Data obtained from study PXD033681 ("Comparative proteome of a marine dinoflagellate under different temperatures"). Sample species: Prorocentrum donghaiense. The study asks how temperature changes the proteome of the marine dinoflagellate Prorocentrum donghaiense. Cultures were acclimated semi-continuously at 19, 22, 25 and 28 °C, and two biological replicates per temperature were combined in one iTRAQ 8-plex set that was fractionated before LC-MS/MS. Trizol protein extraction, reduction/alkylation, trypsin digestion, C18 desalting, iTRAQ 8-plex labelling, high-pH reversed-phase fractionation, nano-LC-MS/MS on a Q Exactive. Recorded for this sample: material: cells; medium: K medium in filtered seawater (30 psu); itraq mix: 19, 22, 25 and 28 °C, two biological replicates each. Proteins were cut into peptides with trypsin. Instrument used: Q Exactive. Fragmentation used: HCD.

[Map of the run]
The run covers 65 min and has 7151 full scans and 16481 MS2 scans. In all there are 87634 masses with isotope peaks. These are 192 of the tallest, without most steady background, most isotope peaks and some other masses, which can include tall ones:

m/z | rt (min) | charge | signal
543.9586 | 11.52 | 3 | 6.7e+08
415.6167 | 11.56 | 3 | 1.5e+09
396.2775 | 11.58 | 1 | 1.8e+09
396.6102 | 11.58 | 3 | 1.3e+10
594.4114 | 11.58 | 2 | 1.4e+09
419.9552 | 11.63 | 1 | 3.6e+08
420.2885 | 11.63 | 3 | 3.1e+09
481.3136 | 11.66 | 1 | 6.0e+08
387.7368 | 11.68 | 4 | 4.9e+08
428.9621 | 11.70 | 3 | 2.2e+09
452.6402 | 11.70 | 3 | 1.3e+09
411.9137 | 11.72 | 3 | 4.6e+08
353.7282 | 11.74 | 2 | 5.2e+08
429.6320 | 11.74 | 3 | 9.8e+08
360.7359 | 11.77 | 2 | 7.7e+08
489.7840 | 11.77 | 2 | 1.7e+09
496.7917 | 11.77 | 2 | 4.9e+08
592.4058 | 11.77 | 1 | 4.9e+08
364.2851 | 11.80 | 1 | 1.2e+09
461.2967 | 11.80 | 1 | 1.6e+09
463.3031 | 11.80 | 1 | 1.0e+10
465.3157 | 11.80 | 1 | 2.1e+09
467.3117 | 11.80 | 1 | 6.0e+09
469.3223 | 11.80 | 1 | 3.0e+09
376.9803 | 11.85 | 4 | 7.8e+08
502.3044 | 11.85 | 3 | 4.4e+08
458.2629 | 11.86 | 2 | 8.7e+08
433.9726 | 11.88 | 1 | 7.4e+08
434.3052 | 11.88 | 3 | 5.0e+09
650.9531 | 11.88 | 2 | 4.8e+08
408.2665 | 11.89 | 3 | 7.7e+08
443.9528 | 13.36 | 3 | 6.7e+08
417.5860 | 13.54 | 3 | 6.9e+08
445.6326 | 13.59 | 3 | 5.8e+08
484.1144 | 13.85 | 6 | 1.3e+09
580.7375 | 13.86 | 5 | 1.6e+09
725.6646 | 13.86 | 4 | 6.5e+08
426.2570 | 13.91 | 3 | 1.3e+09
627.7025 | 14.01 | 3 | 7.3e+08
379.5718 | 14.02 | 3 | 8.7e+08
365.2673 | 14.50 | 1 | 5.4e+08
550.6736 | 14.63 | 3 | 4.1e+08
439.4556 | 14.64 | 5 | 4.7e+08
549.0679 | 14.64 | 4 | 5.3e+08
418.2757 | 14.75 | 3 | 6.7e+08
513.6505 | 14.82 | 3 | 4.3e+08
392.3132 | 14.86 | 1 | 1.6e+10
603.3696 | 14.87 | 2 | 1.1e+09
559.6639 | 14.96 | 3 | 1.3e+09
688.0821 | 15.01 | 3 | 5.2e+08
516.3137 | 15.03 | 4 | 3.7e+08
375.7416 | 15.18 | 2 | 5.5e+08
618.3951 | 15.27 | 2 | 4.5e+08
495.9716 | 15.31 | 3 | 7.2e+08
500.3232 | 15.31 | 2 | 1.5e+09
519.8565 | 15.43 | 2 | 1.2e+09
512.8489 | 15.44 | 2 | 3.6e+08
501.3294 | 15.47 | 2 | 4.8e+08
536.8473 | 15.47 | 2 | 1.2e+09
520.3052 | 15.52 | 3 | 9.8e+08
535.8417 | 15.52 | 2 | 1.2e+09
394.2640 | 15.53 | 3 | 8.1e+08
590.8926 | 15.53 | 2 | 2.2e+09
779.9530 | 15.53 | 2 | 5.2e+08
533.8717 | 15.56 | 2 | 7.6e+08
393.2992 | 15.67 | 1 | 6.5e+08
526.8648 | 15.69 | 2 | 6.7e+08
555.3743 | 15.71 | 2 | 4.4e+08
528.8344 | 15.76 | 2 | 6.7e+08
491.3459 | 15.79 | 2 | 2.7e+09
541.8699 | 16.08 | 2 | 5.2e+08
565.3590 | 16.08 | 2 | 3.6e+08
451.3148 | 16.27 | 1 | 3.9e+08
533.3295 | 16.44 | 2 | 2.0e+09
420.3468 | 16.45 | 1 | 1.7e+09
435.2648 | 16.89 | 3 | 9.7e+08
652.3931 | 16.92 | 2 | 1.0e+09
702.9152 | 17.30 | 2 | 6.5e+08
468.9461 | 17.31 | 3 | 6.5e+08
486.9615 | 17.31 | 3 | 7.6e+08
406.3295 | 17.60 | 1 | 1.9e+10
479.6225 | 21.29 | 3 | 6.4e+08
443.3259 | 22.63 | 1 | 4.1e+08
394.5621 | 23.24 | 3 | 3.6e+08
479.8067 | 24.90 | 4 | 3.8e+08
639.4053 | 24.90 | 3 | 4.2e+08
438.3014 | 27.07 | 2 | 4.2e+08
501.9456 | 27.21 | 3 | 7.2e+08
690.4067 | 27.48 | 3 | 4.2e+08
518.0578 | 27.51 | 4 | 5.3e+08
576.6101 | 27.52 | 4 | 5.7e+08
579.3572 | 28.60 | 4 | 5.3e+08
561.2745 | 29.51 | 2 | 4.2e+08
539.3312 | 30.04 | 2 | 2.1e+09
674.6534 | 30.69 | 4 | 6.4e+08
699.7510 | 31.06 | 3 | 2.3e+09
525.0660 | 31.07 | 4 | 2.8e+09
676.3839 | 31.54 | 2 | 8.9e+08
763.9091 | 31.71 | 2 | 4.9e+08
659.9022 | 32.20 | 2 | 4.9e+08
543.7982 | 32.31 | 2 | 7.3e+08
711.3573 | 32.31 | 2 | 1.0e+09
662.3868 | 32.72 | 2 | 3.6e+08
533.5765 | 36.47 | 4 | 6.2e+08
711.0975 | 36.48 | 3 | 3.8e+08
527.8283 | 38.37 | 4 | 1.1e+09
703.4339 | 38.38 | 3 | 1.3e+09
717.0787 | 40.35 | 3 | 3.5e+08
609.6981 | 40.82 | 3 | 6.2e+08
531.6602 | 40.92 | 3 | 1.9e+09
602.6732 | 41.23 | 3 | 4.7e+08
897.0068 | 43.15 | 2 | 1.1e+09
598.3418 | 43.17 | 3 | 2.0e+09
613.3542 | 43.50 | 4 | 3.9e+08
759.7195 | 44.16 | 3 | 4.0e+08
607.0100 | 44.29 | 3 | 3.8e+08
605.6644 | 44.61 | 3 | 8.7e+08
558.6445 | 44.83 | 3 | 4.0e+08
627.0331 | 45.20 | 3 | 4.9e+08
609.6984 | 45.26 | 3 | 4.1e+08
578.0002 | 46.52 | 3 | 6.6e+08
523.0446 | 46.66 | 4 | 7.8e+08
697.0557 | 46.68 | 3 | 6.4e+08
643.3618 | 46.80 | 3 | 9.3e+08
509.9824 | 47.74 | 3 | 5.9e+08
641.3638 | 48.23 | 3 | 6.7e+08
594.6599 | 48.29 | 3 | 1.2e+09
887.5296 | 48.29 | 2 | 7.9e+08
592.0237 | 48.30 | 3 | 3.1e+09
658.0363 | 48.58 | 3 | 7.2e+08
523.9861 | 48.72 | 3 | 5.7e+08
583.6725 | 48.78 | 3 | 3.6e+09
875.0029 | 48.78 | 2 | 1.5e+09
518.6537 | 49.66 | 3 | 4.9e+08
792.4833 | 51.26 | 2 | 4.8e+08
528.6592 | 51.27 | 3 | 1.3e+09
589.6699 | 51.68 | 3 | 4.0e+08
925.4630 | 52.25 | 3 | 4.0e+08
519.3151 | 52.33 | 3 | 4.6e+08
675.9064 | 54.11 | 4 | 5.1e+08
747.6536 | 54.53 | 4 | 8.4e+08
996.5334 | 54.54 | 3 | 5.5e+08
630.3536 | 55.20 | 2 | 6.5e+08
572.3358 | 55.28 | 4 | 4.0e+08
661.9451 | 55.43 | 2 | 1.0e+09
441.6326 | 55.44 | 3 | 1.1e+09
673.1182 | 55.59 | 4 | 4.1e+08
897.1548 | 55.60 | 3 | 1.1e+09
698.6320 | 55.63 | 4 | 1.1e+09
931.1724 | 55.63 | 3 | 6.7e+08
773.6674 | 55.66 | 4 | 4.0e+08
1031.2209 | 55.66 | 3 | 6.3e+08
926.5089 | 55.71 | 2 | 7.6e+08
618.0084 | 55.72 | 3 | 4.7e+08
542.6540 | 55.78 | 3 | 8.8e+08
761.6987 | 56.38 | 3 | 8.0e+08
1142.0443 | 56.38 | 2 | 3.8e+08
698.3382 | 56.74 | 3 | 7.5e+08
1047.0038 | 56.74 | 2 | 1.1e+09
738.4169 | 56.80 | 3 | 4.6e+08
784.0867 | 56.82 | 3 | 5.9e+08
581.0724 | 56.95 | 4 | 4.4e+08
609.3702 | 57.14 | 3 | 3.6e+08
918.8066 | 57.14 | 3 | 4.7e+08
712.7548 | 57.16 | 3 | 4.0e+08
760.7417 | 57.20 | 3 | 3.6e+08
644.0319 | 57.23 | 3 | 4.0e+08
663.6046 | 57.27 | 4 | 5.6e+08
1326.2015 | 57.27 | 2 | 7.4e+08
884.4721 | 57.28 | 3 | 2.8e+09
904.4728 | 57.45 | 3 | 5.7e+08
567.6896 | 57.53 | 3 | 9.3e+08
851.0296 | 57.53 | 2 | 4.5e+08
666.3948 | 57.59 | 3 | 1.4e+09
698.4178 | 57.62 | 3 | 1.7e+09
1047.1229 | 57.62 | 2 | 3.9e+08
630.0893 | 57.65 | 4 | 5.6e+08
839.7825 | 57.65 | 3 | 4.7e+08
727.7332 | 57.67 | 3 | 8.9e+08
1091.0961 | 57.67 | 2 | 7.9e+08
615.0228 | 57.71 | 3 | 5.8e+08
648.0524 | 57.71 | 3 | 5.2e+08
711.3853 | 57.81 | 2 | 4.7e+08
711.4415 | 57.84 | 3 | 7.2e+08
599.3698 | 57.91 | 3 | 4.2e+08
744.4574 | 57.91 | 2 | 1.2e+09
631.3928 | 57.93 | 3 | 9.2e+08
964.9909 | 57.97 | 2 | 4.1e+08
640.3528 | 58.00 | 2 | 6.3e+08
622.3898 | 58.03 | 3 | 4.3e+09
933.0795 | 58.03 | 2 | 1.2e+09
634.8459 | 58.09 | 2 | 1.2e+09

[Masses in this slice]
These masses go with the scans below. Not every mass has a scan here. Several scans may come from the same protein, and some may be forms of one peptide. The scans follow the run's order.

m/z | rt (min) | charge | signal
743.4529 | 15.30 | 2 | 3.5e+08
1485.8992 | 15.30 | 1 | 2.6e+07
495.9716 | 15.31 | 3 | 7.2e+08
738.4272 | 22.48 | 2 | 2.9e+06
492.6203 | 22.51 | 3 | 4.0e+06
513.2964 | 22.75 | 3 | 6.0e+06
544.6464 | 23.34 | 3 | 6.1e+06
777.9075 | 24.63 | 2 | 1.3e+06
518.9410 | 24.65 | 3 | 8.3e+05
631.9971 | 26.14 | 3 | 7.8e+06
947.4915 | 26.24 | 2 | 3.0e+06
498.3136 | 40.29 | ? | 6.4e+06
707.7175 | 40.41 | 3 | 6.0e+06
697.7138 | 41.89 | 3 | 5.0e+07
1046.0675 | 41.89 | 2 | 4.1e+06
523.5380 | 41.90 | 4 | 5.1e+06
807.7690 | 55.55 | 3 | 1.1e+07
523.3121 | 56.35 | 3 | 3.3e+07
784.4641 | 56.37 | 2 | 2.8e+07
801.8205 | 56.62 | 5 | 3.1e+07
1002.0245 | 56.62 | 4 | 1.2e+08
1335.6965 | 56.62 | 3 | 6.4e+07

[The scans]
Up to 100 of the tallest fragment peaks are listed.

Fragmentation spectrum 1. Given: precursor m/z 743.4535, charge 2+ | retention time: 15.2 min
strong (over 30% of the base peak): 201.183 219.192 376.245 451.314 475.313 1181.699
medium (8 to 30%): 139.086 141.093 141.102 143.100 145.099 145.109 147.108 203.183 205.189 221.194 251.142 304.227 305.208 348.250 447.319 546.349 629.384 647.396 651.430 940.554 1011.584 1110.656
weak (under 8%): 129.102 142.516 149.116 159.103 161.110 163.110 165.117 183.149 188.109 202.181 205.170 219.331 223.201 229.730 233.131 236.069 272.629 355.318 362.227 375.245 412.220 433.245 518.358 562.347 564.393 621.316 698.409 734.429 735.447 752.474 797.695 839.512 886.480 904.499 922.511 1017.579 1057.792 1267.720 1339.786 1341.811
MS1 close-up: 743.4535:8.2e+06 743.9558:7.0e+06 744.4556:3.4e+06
Call: (+304.21)-AVATSTSLK(+304.21)
ID confidence: confident, 99%
Close rivals: none in contention
Protein: a variant or close relative of Uncharacterized protein (PCOR1329_LOCUS28930, A0ABN9SFV2, Prorocentrum cordatum)
Assignments: 376.245 = b1, 475.313 = b2, 451.314 = y1, 546.349 = b3, 305.208 = intact tag, 447.319 = a2, 1110.656 = y8, 647.396 = b4, 348.250 = a1, 651.430 = y3, 1011.584 = y7, 940.554 = y6, 629.384 = b4-H2O, 904.499 = b7-H2O, 839.512 = y5, 922.511 = b7, 752.474 = y4, 564.393 = y2, 734.429 = b5, 518.358 = a3, 735.447 = y4-NH3, 1017.579 = b8-H2O

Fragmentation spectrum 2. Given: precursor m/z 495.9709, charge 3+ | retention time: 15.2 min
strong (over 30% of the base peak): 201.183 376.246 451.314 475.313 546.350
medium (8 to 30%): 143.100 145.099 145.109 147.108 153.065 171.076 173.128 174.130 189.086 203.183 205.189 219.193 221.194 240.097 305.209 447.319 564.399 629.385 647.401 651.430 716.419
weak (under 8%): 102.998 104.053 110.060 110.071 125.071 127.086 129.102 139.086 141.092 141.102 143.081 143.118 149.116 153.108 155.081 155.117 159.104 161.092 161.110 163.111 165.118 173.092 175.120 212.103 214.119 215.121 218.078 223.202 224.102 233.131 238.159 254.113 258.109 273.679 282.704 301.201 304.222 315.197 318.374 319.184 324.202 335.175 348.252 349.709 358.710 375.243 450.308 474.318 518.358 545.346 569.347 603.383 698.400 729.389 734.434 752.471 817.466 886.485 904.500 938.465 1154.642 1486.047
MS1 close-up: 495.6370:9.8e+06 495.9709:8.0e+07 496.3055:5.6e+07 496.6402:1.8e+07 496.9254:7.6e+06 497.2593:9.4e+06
The same neutral mass as scan 1, in a different charge state and at about the same time. Recurring here: that scan's b2, b3, b4, b5, y1, y2, y3 and y4.
Call: (+304.21)-AVATSTSLK(+304.21)
ID confidence: fairly confident, 90%
Close rivals: none in contention
Protein: a variant or close relative of Uncharacterized protein (PCOR1329_LOCUS28930, A0ABN9SFV2, Prorocentrum cordatum)
Assignments: 376.246 = b1, 475.313 = b2, 451.314 = y1, 546.350 = b3, 171.076 = TS-H2O internal, 564.399 = y2, 651.430 = y3, 447.319 = a2, 629.385 = b4-H2O, 647.401 = b4, 716.419 = b5-H2O, 305.209 = intact tag, 189.086 = TS internal, 161.092 = TS-CO internal, 752.471 = y4, 155.081 = AT-H2O internal, 904.500 = b7-H2O, 817.466 = b6-H2O, 282.704 = y2^2, 348.252 = a1, 173.092 = AT internal, 518.358 = a3, 734.434 = b5

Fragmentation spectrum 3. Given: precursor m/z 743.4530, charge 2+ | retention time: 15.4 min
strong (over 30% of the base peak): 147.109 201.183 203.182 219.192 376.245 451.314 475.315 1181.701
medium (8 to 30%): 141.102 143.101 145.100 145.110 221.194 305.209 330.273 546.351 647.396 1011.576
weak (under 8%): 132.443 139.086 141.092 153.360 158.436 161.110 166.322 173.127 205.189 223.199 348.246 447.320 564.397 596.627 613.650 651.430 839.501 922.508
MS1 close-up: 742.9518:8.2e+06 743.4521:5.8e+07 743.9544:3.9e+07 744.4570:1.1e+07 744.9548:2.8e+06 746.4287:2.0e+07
The same neutral mass as scan 2, at another charge and at about the same time. Shared peaks include that scan's b1, b2, b3, b4, y1, y2 and y3.
Call: (+304.21)-AVATSTSLK(+304.21)
ID confidence: confident, 99%
Close rivals: none in contention
Protein: a variant or close relative of Uncharacterized protein (PCOR1329_LOCUS28930, A0ABN9SFV2, Prorocentrum cordatum)
Assignments: 376.245 = b1, 475.315 = b2, 451.314 = y1, 546.351 = b3, 305.209 = intact tag, 647.396 = b4, 1011.576 = y7, 839.501 = y5, 651.430 = y3, 447.320 = a2, 922.508 = b7, 564.397 = y2

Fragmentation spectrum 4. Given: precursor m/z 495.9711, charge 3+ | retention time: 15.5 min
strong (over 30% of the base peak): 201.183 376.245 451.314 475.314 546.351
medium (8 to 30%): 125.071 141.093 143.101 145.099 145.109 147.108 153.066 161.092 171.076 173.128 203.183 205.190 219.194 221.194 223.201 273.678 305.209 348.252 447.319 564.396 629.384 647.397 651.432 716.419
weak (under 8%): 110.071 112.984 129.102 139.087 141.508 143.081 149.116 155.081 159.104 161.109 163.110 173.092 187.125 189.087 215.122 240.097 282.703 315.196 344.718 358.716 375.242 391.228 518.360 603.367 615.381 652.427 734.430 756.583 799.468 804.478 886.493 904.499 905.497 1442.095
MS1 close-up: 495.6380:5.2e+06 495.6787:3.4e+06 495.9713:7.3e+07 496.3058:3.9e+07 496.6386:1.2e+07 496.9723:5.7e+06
The same neutral mass as scan 3, in a different charge state and at about the same time. Shared peaks include that scan's b1, b2, b3, b4, y1, y2 and y3.
Call: (+304.21)-AVATSTSLK(+304.21)
ID confidence: fairly confident, 90%
Close rivals: none in contention
Protein: a variant or close relative of Uncharacterized protein (PCOR1329_LOCUS28930, A0ABN9SFV2, Prorocentrum cordatum)
Assignments: 376.245 = b1, 475.314 = b2, 451.314 = y1, 546.351 = b3, 651.432 = y3, 171.076 = TS-H2O internal, 564.396 = y2, 629.384 = b4-H2O, 305.209 = intact tag, 447.319 = a2, 348.252 = a1, 716.419 = b5-H2O, 647.397 = b4, 161.092 = TS-CO internal, 189.087 = TS internal, 173.092 = AT internal, 518.360 = a3, 904.499 = b7-H2O, 282.703 = y2^2, 155.081 = AT-H2O internal, 734.430 = b5

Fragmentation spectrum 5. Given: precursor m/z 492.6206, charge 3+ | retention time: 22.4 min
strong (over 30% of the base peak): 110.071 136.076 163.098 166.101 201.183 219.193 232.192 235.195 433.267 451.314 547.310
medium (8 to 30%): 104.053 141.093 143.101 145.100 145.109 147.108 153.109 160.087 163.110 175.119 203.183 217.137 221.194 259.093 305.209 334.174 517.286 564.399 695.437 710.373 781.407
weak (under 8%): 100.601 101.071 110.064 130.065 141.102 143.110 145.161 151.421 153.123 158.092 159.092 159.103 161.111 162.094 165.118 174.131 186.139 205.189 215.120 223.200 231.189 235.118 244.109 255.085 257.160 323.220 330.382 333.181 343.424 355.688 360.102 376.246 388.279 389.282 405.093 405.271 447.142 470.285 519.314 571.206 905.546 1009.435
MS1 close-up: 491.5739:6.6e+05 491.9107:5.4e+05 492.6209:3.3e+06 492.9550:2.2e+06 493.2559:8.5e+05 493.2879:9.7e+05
Call: (+304.21)-QNYAMLK(+304.21)
ID confidence: confident, 99%
Close rivals: none in contention
Protein: Uncharacterized protein (PCOR1329_LOCUS28930, A0ABN9SFV2, Prorocentrum cordatum)
Assignments: 136.076 = imm. Y, 547.310 = b2, 451.314 = y1, 433.267 = b1, 781.407 = b4, 104.053 = imm. M, 710.373 = b3, 564.399 = y2, 305.209 = intact tag, 695.437 = y3, 101.071 = imm. Q, 405.271 = a1, 519.314 = a2

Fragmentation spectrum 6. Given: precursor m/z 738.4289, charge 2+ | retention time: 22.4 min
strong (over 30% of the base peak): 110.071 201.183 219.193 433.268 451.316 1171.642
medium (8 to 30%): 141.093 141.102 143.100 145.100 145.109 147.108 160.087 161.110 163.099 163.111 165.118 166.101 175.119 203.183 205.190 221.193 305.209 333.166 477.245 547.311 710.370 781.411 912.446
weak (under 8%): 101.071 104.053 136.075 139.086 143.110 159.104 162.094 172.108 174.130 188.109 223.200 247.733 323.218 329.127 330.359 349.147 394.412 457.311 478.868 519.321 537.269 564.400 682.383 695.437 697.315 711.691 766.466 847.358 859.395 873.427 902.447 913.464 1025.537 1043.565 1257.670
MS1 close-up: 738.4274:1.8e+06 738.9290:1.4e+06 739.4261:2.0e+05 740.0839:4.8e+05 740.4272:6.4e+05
Same neutral mass as scan 5, at another charge and at about the same time. Recurring here: scan 5's b1, b2, b3, b4, y1, y2 and y3.
Call: (+304.21)-QNYAMLK(+304.21)
ID confidence: confident, 99%
Close rivals: none in contention
Protein: Uncharacterized protein (PCOR1329_LOCUS28930, A0ABN9SFV2, Prorocentrum cordatum)
Assignments: 451.316 = y1, 433.268 = b1, 781.411 = b4, 547.311 = b2, 912.446 = b5, 305.209 = intact tag, 710.370 = b3, 564.400 = y2, 1025.537 = b6, 682.383 = a3, 695.437 = y3, 136.075 = imm. Y, 766.466 = y4, 349.147 = NYA internal, 104.053 = imm. M, 519.321 = a2, 101.071 = imm. Q

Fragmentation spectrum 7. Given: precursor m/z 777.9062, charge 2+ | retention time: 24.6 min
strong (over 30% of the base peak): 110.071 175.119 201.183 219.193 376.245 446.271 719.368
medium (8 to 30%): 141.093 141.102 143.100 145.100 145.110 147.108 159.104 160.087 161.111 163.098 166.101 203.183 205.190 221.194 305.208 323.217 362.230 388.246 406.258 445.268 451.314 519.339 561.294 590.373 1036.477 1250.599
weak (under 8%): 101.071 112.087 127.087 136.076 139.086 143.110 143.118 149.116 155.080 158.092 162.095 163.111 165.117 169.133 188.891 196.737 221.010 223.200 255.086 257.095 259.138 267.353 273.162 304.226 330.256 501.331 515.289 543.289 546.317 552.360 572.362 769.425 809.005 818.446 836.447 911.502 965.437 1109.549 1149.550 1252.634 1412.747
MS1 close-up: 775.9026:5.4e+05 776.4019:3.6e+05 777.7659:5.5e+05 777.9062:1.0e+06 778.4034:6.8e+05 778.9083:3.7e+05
Call: (+304.21)-TIAMDGTDGLTR
ID confidence: confident, 99%
Close rivals: none in contention
Protein: ATP synthase subunit beta (PCOR1329_LOCUS64406, A0ABN9W8K3, Prorocentrum cordatum)
Assignments: 446.271 = y4, 175.119 = y1, 719.368 = y7, 590.373 = b3, 519.339 = b2, 561.294 = y5, 406.258 = b1, 1036.477 = y10, 1149.550 = y11, 259.138 = y2-NH3, 836.447 = b5, 543.289 = y5-H2O, 112.087 = imm. R-NH3, 158.092 = y1-NH3, 965.437 = y9, 501.331 = b2-H2O, 818.446 = b5-H2O, 572.362 = b3-H2O, 1109.549 = b8

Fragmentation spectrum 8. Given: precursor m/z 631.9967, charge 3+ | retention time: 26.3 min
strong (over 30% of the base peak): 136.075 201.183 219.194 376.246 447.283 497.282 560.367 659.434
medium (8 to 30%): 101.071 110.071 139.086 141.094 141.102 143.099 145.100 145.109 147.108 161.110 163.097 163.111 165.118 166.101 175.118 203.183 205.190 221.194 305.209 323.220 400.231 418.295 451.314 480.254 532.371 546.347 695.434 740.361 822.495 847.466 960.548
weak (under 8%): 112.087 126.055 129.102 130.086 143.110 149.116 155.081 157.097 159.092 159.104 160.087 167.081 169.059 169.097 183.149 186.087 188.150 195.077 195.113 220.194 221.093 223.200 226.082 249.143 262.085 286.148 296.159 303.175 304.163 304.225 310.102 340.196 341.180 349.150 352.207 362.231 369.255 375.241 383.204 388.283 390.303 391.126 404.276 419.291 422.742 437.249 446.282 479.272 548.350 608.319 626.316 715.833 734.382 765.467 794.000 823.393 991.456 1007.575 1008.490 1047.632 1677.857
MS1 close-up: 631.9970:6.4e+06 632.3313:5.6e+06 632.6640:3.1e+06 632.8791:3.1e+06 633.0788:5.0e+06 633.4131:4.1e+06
Call: (+304.21)-AALVYGQM(+15.99)NEPPGAR
ID confidence: confident, 99%
Close rivals: none in contention
Protein: ATP synthase subunit beta (PCOR1329_LOCUS64406, A0ABN9W8K3, Prorocentrum cordatum)
Assignments: 497.282 = y5, 560.367 = b3, 447.283 = b2, 136.075 = imm. Y, 659.434 = b4, 376.246 = b1, 175.118 = y1, 400.231 = y4, 305.209 = intact tag, 740.361 = y7, 101.071 = imm. Q, 532.371 = a3, 480.254 = y5-NH3, 822.495 = b5, 186.087 = GQ internal, 262.085 = M(+15.99)N internal, 419.291 = a2, 823.393 = y8-CH4SO, 1007.575 = b7, 383.204 = y4-NH3, 195.113 = PP internal, 349.150 = YGQ internal, 626.316 = y6, 391.126 = M(+15.99)NE internal, 112.087 = imm. R-NH3, 249.143 = y5^2, 303.175 = y3, 715.833 = y13-NH3^2, 155.081 = PG internal, 286.148 = y3-NH3

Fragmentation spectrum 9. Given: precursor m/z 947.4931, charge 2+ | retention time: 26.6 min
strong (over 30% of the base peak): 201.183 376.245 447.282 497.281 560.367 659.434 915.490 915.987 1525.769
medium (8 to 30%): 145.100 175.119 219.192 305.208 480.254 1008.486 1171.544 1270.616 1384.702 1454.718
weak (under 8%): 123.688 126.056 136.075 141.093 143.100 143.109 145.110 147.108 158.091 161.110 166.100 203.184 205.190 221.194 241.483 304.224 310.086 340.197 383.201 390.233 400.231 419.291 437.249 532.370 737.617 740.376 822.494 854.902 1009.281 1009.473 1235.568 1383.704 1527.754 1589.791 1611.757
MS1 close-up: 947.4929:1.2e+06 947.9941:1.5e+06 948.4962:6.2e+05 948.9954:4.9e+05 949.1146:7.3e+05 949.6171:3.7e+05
Same neutral mass as scan 8, in a different charge state and at about the same time. The peaks in common include that scan's b2, b3, b4, b5, y1, y4, y5 and y7.
Call: (+304.21)-AALVYGQM(+15.99)NEPPGAR
ID confidence: confident, 99%
Close rivals: none in contention
Protein: ATP synthase subunit beta (PCOR1329_LOCUS64406, A0ABN9W8K3, Prorocentrum cordatum)
Assignments: 497.281 = y5, 376.245 = b1, 560.367 = b3, 447.282 = b2, 915.987 = parent-CH4SO^2 isotope, 659.434 = b4, 915.490 = parent-CH4SO^2, 1270.616 = y12-CH4SO, 1171.544 = y11-CH4SO, 480.254 = y5-NH3, 1008.486 = y10-CH4SO, 175.119 = y1, 305.208 = intact tag, 532.370 = a3, 1235.568 = y11, 158.091 = y1-NH3, 419.291 = a2, 822.494 = b5, 400.231 = y4, 740.376 = y7, 383.201 = y4-NH3, 136.075 = imm. Y

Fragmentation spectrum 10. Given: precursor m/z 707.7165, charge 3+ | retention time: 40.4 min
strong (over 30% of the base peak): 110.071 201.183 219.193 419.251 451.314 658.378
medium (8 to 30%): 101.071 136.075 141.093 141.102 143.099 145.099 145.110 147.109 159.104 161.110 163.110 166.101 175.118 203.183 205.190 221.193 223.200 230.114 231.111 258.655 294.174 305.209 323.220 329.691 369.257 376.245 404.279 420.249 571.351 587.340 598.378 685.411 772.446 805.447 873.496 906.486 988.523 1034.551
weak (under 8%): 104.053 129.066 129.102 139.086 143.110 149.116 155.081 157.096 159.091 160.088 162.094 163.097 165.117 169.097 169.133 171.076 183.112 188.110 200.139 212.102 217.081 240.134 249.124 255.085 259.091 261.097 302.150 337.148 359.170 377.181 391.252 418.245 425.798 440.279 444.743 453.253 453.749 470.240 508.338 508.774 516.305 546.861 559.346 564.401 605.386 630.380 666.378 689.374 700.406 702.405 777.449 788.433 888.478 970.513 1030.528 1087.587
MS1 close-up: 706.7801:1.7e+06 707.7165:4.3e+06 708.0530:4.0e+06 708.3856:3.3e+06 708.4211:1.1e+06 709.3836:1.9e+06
Call: (+304.21)-NPAAFTQVDTSSFK(+304.21)
ID confidence: confident, 99%
Close rivals: none in contention
Protein: a variant or close relative of Uncharacterized protein (PCOR1329_LOCUS28930, A0ABN9SFV2, Prorocentrum cordatum)
Assignments: 419.251 = b1, 451.314 = y1, 658.378 = b4, 587.340 = b3, 805.447 = b5, 305.209 = intact tag, 101.071 = imm. Q, 598.378 = y2, 988.523 = y6, 685.411 = y3, 772.446 = y4, 1034.551 = b7, 873.496 = y5, 906.486 = b6, 516.305 = b2, 240.134 = PAA internal, 777.449 = a5, 888.478 = b6-H2O, 630.380 = a4, 1087.587 = y7, 391.252 = a1, 559.346 = a3, 377.181 = FTQ internal, 970.513 = y6-H2O, 359.170 = FTQ-H2O internal

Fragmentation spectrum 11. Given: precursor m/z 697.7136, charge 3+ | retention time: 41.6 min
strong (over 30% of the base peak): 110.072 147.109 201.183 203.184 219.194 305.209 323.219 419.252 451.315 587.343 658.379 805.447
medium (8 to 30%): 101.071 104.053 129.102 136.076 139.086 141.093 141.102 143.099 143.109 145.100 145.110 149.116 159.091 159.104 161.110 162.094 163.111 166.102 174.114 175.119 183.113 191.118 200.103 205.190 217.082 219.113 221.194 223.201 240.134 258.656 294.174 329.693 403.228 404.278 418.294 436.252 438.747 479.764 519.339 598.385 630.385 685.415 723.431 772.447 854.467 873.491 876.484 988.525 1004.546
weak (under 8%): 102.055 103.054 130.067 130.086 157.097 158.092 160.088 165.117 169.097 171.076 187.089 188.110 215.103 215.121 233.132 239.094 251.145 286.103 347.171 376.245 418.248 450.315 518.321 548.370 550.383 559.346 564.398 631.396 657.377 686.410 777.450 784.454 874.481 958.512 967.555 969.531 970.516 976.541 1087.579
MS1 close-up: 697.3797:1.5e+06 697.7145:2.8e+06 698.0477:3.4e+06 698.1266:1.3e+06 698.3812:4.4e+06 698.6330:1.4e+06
Call: (+304.21)-NPAAFAQVDTSSFK(+304.21)
ID confidence: confident, 99%
Close rivals: none in contention
Protein: a variant or close relative of Uncharacterized protein (PCOR1329_LOCUS28930, A0ABN9SFV2, Prorocentrum cordatum)
Assignments: 419.252 = b1, 658.379 = b4, 451.315 = y1, 305.209 = intact tag, 587.343 = b3, 805.447 = b5, 101.071 = imm. Q, 876.484 = b6, 598.385 = y2, 685.415 = y3, 1004.546 = b7, 988.525 = y6, 772.447 = y4, 873.491 = y5, 630.385 = a4, 240.134 = PAA internal, 970.516 = y6-H2O, 777.450 = a5, 1087.579 = y7, 347.171 = FAQ internal, 559.346 = a3, 976.541 = a7

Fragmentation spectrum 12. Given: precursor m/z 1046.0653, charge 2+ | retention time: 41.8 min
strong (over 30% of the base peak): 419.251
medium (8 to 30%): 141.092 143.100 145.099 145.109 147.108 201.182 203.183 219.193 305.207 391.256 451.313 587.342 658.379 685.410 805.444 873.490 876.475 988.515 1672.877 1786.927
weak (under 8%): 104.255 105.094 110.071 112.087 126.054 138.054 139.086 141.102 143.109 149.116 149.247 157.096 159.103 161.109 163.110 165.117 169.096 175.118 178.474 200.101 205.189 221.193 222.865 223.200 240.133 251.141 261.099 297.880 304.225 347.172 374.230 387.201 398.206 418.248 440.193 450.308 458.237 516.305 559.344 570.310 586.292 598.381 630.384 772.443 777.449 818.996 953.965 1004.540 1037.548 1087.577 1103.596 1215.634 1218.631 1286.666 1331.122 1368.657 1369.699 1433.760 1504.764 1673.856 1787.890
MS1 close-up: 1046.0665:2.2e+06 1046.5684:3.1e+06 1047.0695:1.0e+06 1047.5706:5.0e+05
The same neutral mass as scan 11, at another charge and at about the same time. The peaks in common include scan 11's b7, y1, y2, y3, y4, y5, y6 and y7.
Call: (+304.21)-NPAAFAQVDTSSFK(+304.21)
ID confidence: confident, 99%
Close rivals: none in contention
Protein: a variant or close relative of Uncharacterized protein (PCOR1329_LOCUS28930, A0ABN9SFV2, Prorocentrum cordatum)
Assignments: 419.251 = b1, 451.313 = y1, 658.379 = b4, 391.256 = a1, 587.342 = b3, 805.444 = b5, 873.490 = y5, 1672.877 = y13, 305.207 = intact tag, 988.515 = y6, 876.475 = b6, 685.410 = y3, 141.102 = PA-CO internal, 516.305 = b2, 1004.540 = b7, 598.381 = y2, 240.133 = PAA internal, 772.443 = y4, 1087.577 = y7, 1286.666 = y9, 1103.596 = b8, 559.344 = a3, 1218.631 = b9, 1037.548 = parent-NH3^2, 387.201 = PAAF internal, 586.292 = PAAFAQ internal, 570.310 = b3-NH3, 1433.760 = y10, 1504.764 = y11, 169.096 = PA internal, 630.384 = a4, 777.449 = a5, 458.237 = PAAFA internal, 1215.634 = y8, 200.101 = AQ internal

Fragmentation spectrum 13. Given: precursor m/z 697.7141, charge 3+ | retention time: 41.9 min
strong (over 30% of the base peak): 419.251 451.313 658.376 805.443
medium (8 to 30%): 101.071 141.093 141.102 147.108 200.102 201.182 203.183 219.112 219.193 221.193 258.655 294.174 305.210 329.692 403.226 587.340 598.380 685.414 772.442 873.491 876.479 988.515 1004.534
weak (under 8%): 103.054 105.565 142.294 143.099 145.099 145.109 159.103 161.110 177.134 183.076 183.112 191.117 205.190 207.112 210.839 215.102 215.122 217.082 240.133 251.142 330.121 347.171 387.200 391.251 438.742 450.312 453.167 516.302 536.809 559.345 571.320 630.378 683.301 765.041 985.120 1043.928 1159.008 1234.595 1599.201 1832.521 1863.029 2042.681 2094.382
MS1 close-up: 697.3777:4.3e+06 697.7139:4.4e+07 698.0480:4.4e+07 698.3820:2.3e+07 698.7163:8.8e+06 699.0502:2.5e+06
The same precursor as scan 11 and at about the same time. Shared peaks include that scan's b6, b7, y1, y2, y3, y4, y5 and y6.
Call: (+304.21)-NPAAFAQVDTSSFK(+304.21)
ID confidence: confident, 99%
Close rivals: none in contention
Protein: a variant or close relative of Uncharacterized protein (PCOR1329_LOCUS28930, A0ABN9SFV2, Prorocentrum cordatum)
Assignments: 419.251 = b1, 658.376 = b4, 451.313 = y1, 805.443 = b5, 598.380 = y2, 587.340 = b3, 200.102 = AQ internal, 876.479 = b6, 219.112 = AF internal, 685.414 = y3, 988.515 = y6, 772.442 = y4, 873.491 = y5, 1004.534 = b7, 101.071 = imm. Q, 305.210 = intact tag, 217.082 = DT internal, 191.117 = AF-CO internal, 387.200 = PAAF internal, 630.378 = a4, 559.345 = a3, 215.102 = VD internal, 240.133 = PAA internal, 516.302 = b2

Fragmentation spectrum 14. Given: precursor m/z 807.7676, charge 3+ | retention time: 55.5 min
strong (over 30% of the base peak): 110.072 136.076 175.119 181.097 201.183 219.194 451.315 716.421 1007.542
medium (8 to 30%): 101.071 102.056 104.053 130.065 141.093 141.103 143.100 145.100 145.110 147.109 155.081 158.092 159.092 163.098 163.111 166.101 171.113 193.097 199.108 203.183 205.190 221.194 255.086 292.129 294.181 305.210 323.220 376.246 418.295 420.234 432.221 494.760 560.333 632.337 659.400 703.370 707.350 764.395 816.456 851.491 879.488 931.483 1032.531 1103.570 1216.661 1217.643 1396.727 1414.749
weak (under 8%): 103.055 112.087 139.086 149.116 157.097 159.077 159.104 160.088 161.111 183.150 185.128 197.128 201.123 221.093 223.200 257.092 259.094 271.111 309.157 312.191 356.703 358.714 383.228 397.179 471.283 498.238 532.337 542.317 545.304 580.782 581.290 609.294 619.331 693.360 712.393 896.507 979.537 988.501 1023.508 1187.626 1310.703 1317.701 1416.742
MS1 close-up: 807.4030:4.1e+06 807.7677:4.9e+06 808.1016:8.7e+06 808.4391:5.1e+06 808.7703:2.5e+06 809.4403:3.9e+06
Call: (+304.21)-PSAVGYQPTLATDLASLQER
ID confidence: confident, 99%
Close rivals: none in contention
Protein: ATP synthase subunit beta (PCOR1329_LOCUS64406, A0ABN9W8K3, Prorocentrum cordatum)
Assignments: 136.076 = imm. Y, 716.421 = b5, 1007.542 = b7, 175.119 = y1, 816.456 = y7, 1032.531 = y9, 659.400 = b4, 560.333 = b3, 1103.570 = y10, 879.488 = b6, 632.337 = y5, 305.210 = intact tag, 101.071 = imm. Q, 703.370 = y6, 1414.749 = y13, 931.483 = y8, 1216.661 = y11, 432.221 = y3, 102.056 = imm. E, 158.092 = y1-NH3, 851.491 = a6, 1396.727 = y13-H2O, 294.181 = PTL-H2O internal, 545.304 = y4, 542.317 = b3-H2O, 112.087 = imm. R-NH3, 1317.701 = y12, 532.337 = a3, 1187.626 = b9-H2O, 312.191 = PTL internal, 383.228 = PTLA internal, 471.283 = b2-H2O

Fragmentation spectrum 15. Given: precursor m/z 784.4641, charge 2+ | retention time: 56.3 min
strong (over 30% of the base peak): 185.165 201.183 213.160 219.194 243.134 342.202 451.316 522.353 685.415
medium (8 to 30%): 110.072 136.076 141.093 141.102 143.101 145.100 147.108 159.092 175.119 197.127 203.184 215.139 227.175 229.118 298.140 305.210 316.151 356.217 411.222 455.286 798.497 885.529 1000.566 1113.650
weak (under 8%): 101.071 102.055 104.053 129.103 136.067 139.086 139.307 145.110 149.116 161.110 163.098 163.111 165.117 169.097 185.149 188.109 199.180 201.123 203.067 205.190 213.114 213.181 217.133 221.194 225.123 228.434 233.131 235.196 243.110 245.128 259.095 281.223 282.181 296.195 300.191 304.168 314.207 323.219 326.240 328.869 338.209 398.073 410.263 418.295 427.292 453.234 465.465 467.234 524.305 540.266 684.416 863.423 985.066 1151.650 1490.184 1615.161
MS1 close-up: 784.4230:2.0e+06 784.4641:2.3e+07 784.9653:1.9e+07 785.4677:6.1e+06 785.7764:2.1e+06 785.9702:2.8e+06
Call: VLELLDSLYAK(+304.21)
ID confidence: confident, 99%
Close rivals: none in contention
Protein: Uncharacterized protein (PCOR1329_LOCUS28930, A0ABN9SFV2, Prorocentrum cordatum)
Assignments: 213.160 = b2, 185.165 = a2, 342.202 = b3, 451.316 = y1, 243.134 = LE internal, 522.353 = y2, 685.415 = y3, 356.217 = LEL internal, 215.139 = LE-CO internal, 1000.566 = y6, 455.286 = b4, 136.076 = imm. Y, 305.210 = intact tag, 316.151 = LDS internal, 885.529 = y5, 1113.650 = y7, 227.175 = LL internal, 298.140 = LDS-H2O internal, 798.497 = y4, 229.118 = LD internal, 338.209 = LEL-H2O internal, 199.180 = LL-CO internal, 102.055 = imm. E, 427.292 = a4, 225.123 = LE-H2O internal, 201.123 = SL internal, 203.067 = DS internal, 314.207 = a3

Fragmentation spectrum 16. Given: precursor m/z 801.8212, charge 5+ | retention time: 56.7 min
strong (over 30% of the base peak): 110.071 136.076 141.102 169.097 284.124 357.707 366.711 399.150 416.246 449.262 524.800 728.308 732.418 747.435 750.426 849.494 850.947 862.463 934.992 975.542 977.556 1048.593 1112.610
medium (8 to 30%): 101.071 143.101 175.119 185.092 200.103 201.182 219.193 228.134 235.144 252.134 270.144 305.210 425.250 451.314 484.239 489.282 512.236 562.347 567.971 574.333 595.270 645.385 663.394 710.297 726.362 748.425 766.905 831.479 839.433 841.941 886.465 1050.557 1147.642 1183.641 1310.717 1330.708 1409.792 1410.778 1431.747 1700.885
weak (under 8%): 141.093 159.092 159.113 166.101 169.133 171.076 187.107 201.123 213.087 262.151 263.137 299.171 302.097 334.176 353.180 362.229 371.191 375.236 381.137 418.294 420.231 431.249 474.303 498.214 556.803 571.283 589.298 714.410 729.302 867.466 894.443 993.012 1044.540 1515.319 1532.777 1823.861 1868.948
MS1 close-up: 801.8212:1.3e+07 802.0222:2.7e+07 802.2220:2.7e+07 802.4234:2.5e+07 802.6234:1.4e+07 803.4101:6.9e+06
Call: (+304.21)-GSITSVQAVYVPADDLTDPAPATTFAHLDATTVLSR
ID confidence: confident, 99%
Close rivals: none in contention
Protein: ATP synthase subunit beta (PCOR1329_LOCUS64406, A0ABN9W8K3, Prorocentrum cordatum)
Assignments: 399.150 = PADD internal, 141.102 = PA-CO internal, 136.076 = imm. Y, 169.097 = PA internal, 850.947 = y16^2, 732.418 = b5-H2O, 284.124 = PAD internal, 862.463 = y8, 934.992 = y18^2, 750.426 = b5, 977.556 = b7, 1048.593 = b8, 110.071 = imm. H, 975.542 = y9, 1112.610 = y10, 747.435 = y7, 449.262 = b2, 849.494 = b6, 175.119 = y1, 663.394 = b4, 512.236 = PADDL internal, 562.347 = b3, 235.144 = VY-CO internal, 1183.641 = y11, 200.103 = QA internal, 1147.642 = b9, 270.144 = PAT internal, 831.479 = b6-H2O, 101.071 = imm. Q, 305.210 = intact tag, 228.134 = VQ internal, 766.905 = y14^2, 1700.885 = y16, 886.465 = y17^2, 1310.717 = b10, 252.134 = PAT-H2O internal, 1431.747 = y13, 1409.792 = b11, 185.092 = DP-CO internal, 645.385 = b4-H2O, 841.941 = y16-H2O^2, 1330.708 = y12, 375.236 = y3, 589.298 = PATTFA internal, 334.176 = AVY internal, 263.137 = VY internal, 299.171 = VQA internal, 1868.948 = y18, 431.249 = b2-H2O, 262.151 = y2, 556.803 = y10^2, 213.087 = DP internal, 1532.777 = y14, 159.113 = SV-CO internal, 187.107 = SV internal, 371.191 = PATT internal, 362.229 = b1, 201.123 = SI internal, 302.097 = ADD internal, 474.303 = y4

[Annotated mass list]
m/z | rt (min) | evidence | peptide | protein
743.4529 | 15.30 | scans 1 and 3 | (+304.21)-AVATSTSLK(+304.21) | a variant or close relative of Uncharacterized protein (A0ABN9SFV2)
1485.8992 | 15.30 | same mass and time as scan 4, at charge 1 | (+304.21)-AVATSTSLK(+304.21) | a variant or close relative of Uncharacterized protein (A0ABN9SFV2)
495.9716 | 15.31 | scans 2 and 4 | (+304.21)-AVATSTSLK(+304.21) | a variant or close relative of Uncharacterized protein (A0ABN9SFV2)
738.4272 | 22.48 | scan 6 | (+304.21)-QNYAMLK(+304.21) | Uncharacterized protein (A0ABN9SFV2)
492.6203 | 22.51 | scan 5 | (+304.21)-QNYAMLK(+304.21) | Uncharacterized protein (A0ABN9SFV2)
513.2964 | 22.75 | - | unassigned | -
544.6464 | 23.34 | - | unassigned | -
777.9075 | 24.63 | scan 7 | (+304.21)-TIAMDGTDGLTR | ATP synthase subunit beta (A0ABN9W8K3)
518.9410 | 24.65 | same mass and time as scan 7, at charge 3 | (+304.21)-TIAMDGTDGLTR | ATP synthase subunit beta (A0ABN9W8K3)
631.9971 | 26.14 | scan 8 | (+304.21)-AALVYGQM(+15.99)NEPPGAR | ATP synthase subunit beta (A0ABN9W8K3)
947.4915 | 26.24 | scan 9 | (+304.21)-AALVYGQM(+15.99)NEPPGAR | ATP synthase subunit beta (A0ABN9W8K3)
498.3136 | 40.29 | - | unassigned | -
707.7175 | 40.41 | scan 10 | (+304.21)-NPAAFTQVDTSSFK(+304.21) | a variant or close relative of Uncharacterized protein (A0ABN9SFV2)
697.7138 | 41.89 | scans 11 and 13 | (+304.21)-NPAAFAQVDTSSFK(+304.21) | a variant or close relative of Uncharacterized protein (A0ABN9SFV2)
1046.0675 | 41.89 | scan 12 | (+304.21)-NPAAFAQVDTSSFK(+304.21) | a variant or close relative of Uncharacterized protein (A0ABN9SFV2)
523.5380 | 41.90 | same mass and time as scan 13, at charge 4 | (+304.21)-NPAAFAQVDTSSFK(+304.21) | a variant or close relative of Uncharacterized protein (A0ABN9SFV2)
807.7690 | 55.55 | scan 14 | (+304.21)-PSAVGYQPTLATDLASLQER | ATP synthase subunit beta (A0ABN9W8K3)
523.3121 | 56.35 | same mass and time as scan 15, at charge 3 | VLELLDSLYAK(+304.21) | Uncharacterized protein (A0ABN9SFV2)
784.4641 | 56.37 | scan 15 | VLELLDSLYAK(+304.21) | Uncharacterized protein (A0ABN9SFV2)
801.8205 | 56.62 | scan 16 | (+304.21)-GSITSVQAVYVPADDLTDPAPATTFAHLDATTVLSR | ATP synthase subunit beta (A0ABN9W8K3)
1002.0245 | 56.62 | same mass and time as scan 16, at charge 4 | (+304.21)-GSITSVQAVYVPADDLTDPAPATTFAHLDATTVLSR | ATP synthase subunit beta (A0ABN9W8K3)
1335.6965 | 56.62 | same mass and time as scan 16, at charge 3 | (+304.21)-GSITSVQAVYVPADDLTDPAPATTFAHLDATTVLSR | ATP synthase subunit beta (A0ABN9W8K3)

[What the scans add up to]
- Scans 1, 2, 3, 4, 5, 6, 10, 11, 12, 13 and 15: 5 peptides of Uncharacterized protein (PCOR1329_LOCUS28930, A0ABN9SFV2, Prorocentrum cordatum) or of its close relatives.
- Scans 7, 8, 9, 14 and 16: 4 peptides of ATP synthase subunit beta (PCOR1329_LOCUS64406, A0ABN9W8K3, Prorocentrum cordatum). These scans cover residues 128-139, 284-298, 345-364 and 371-406 of its 548 residues.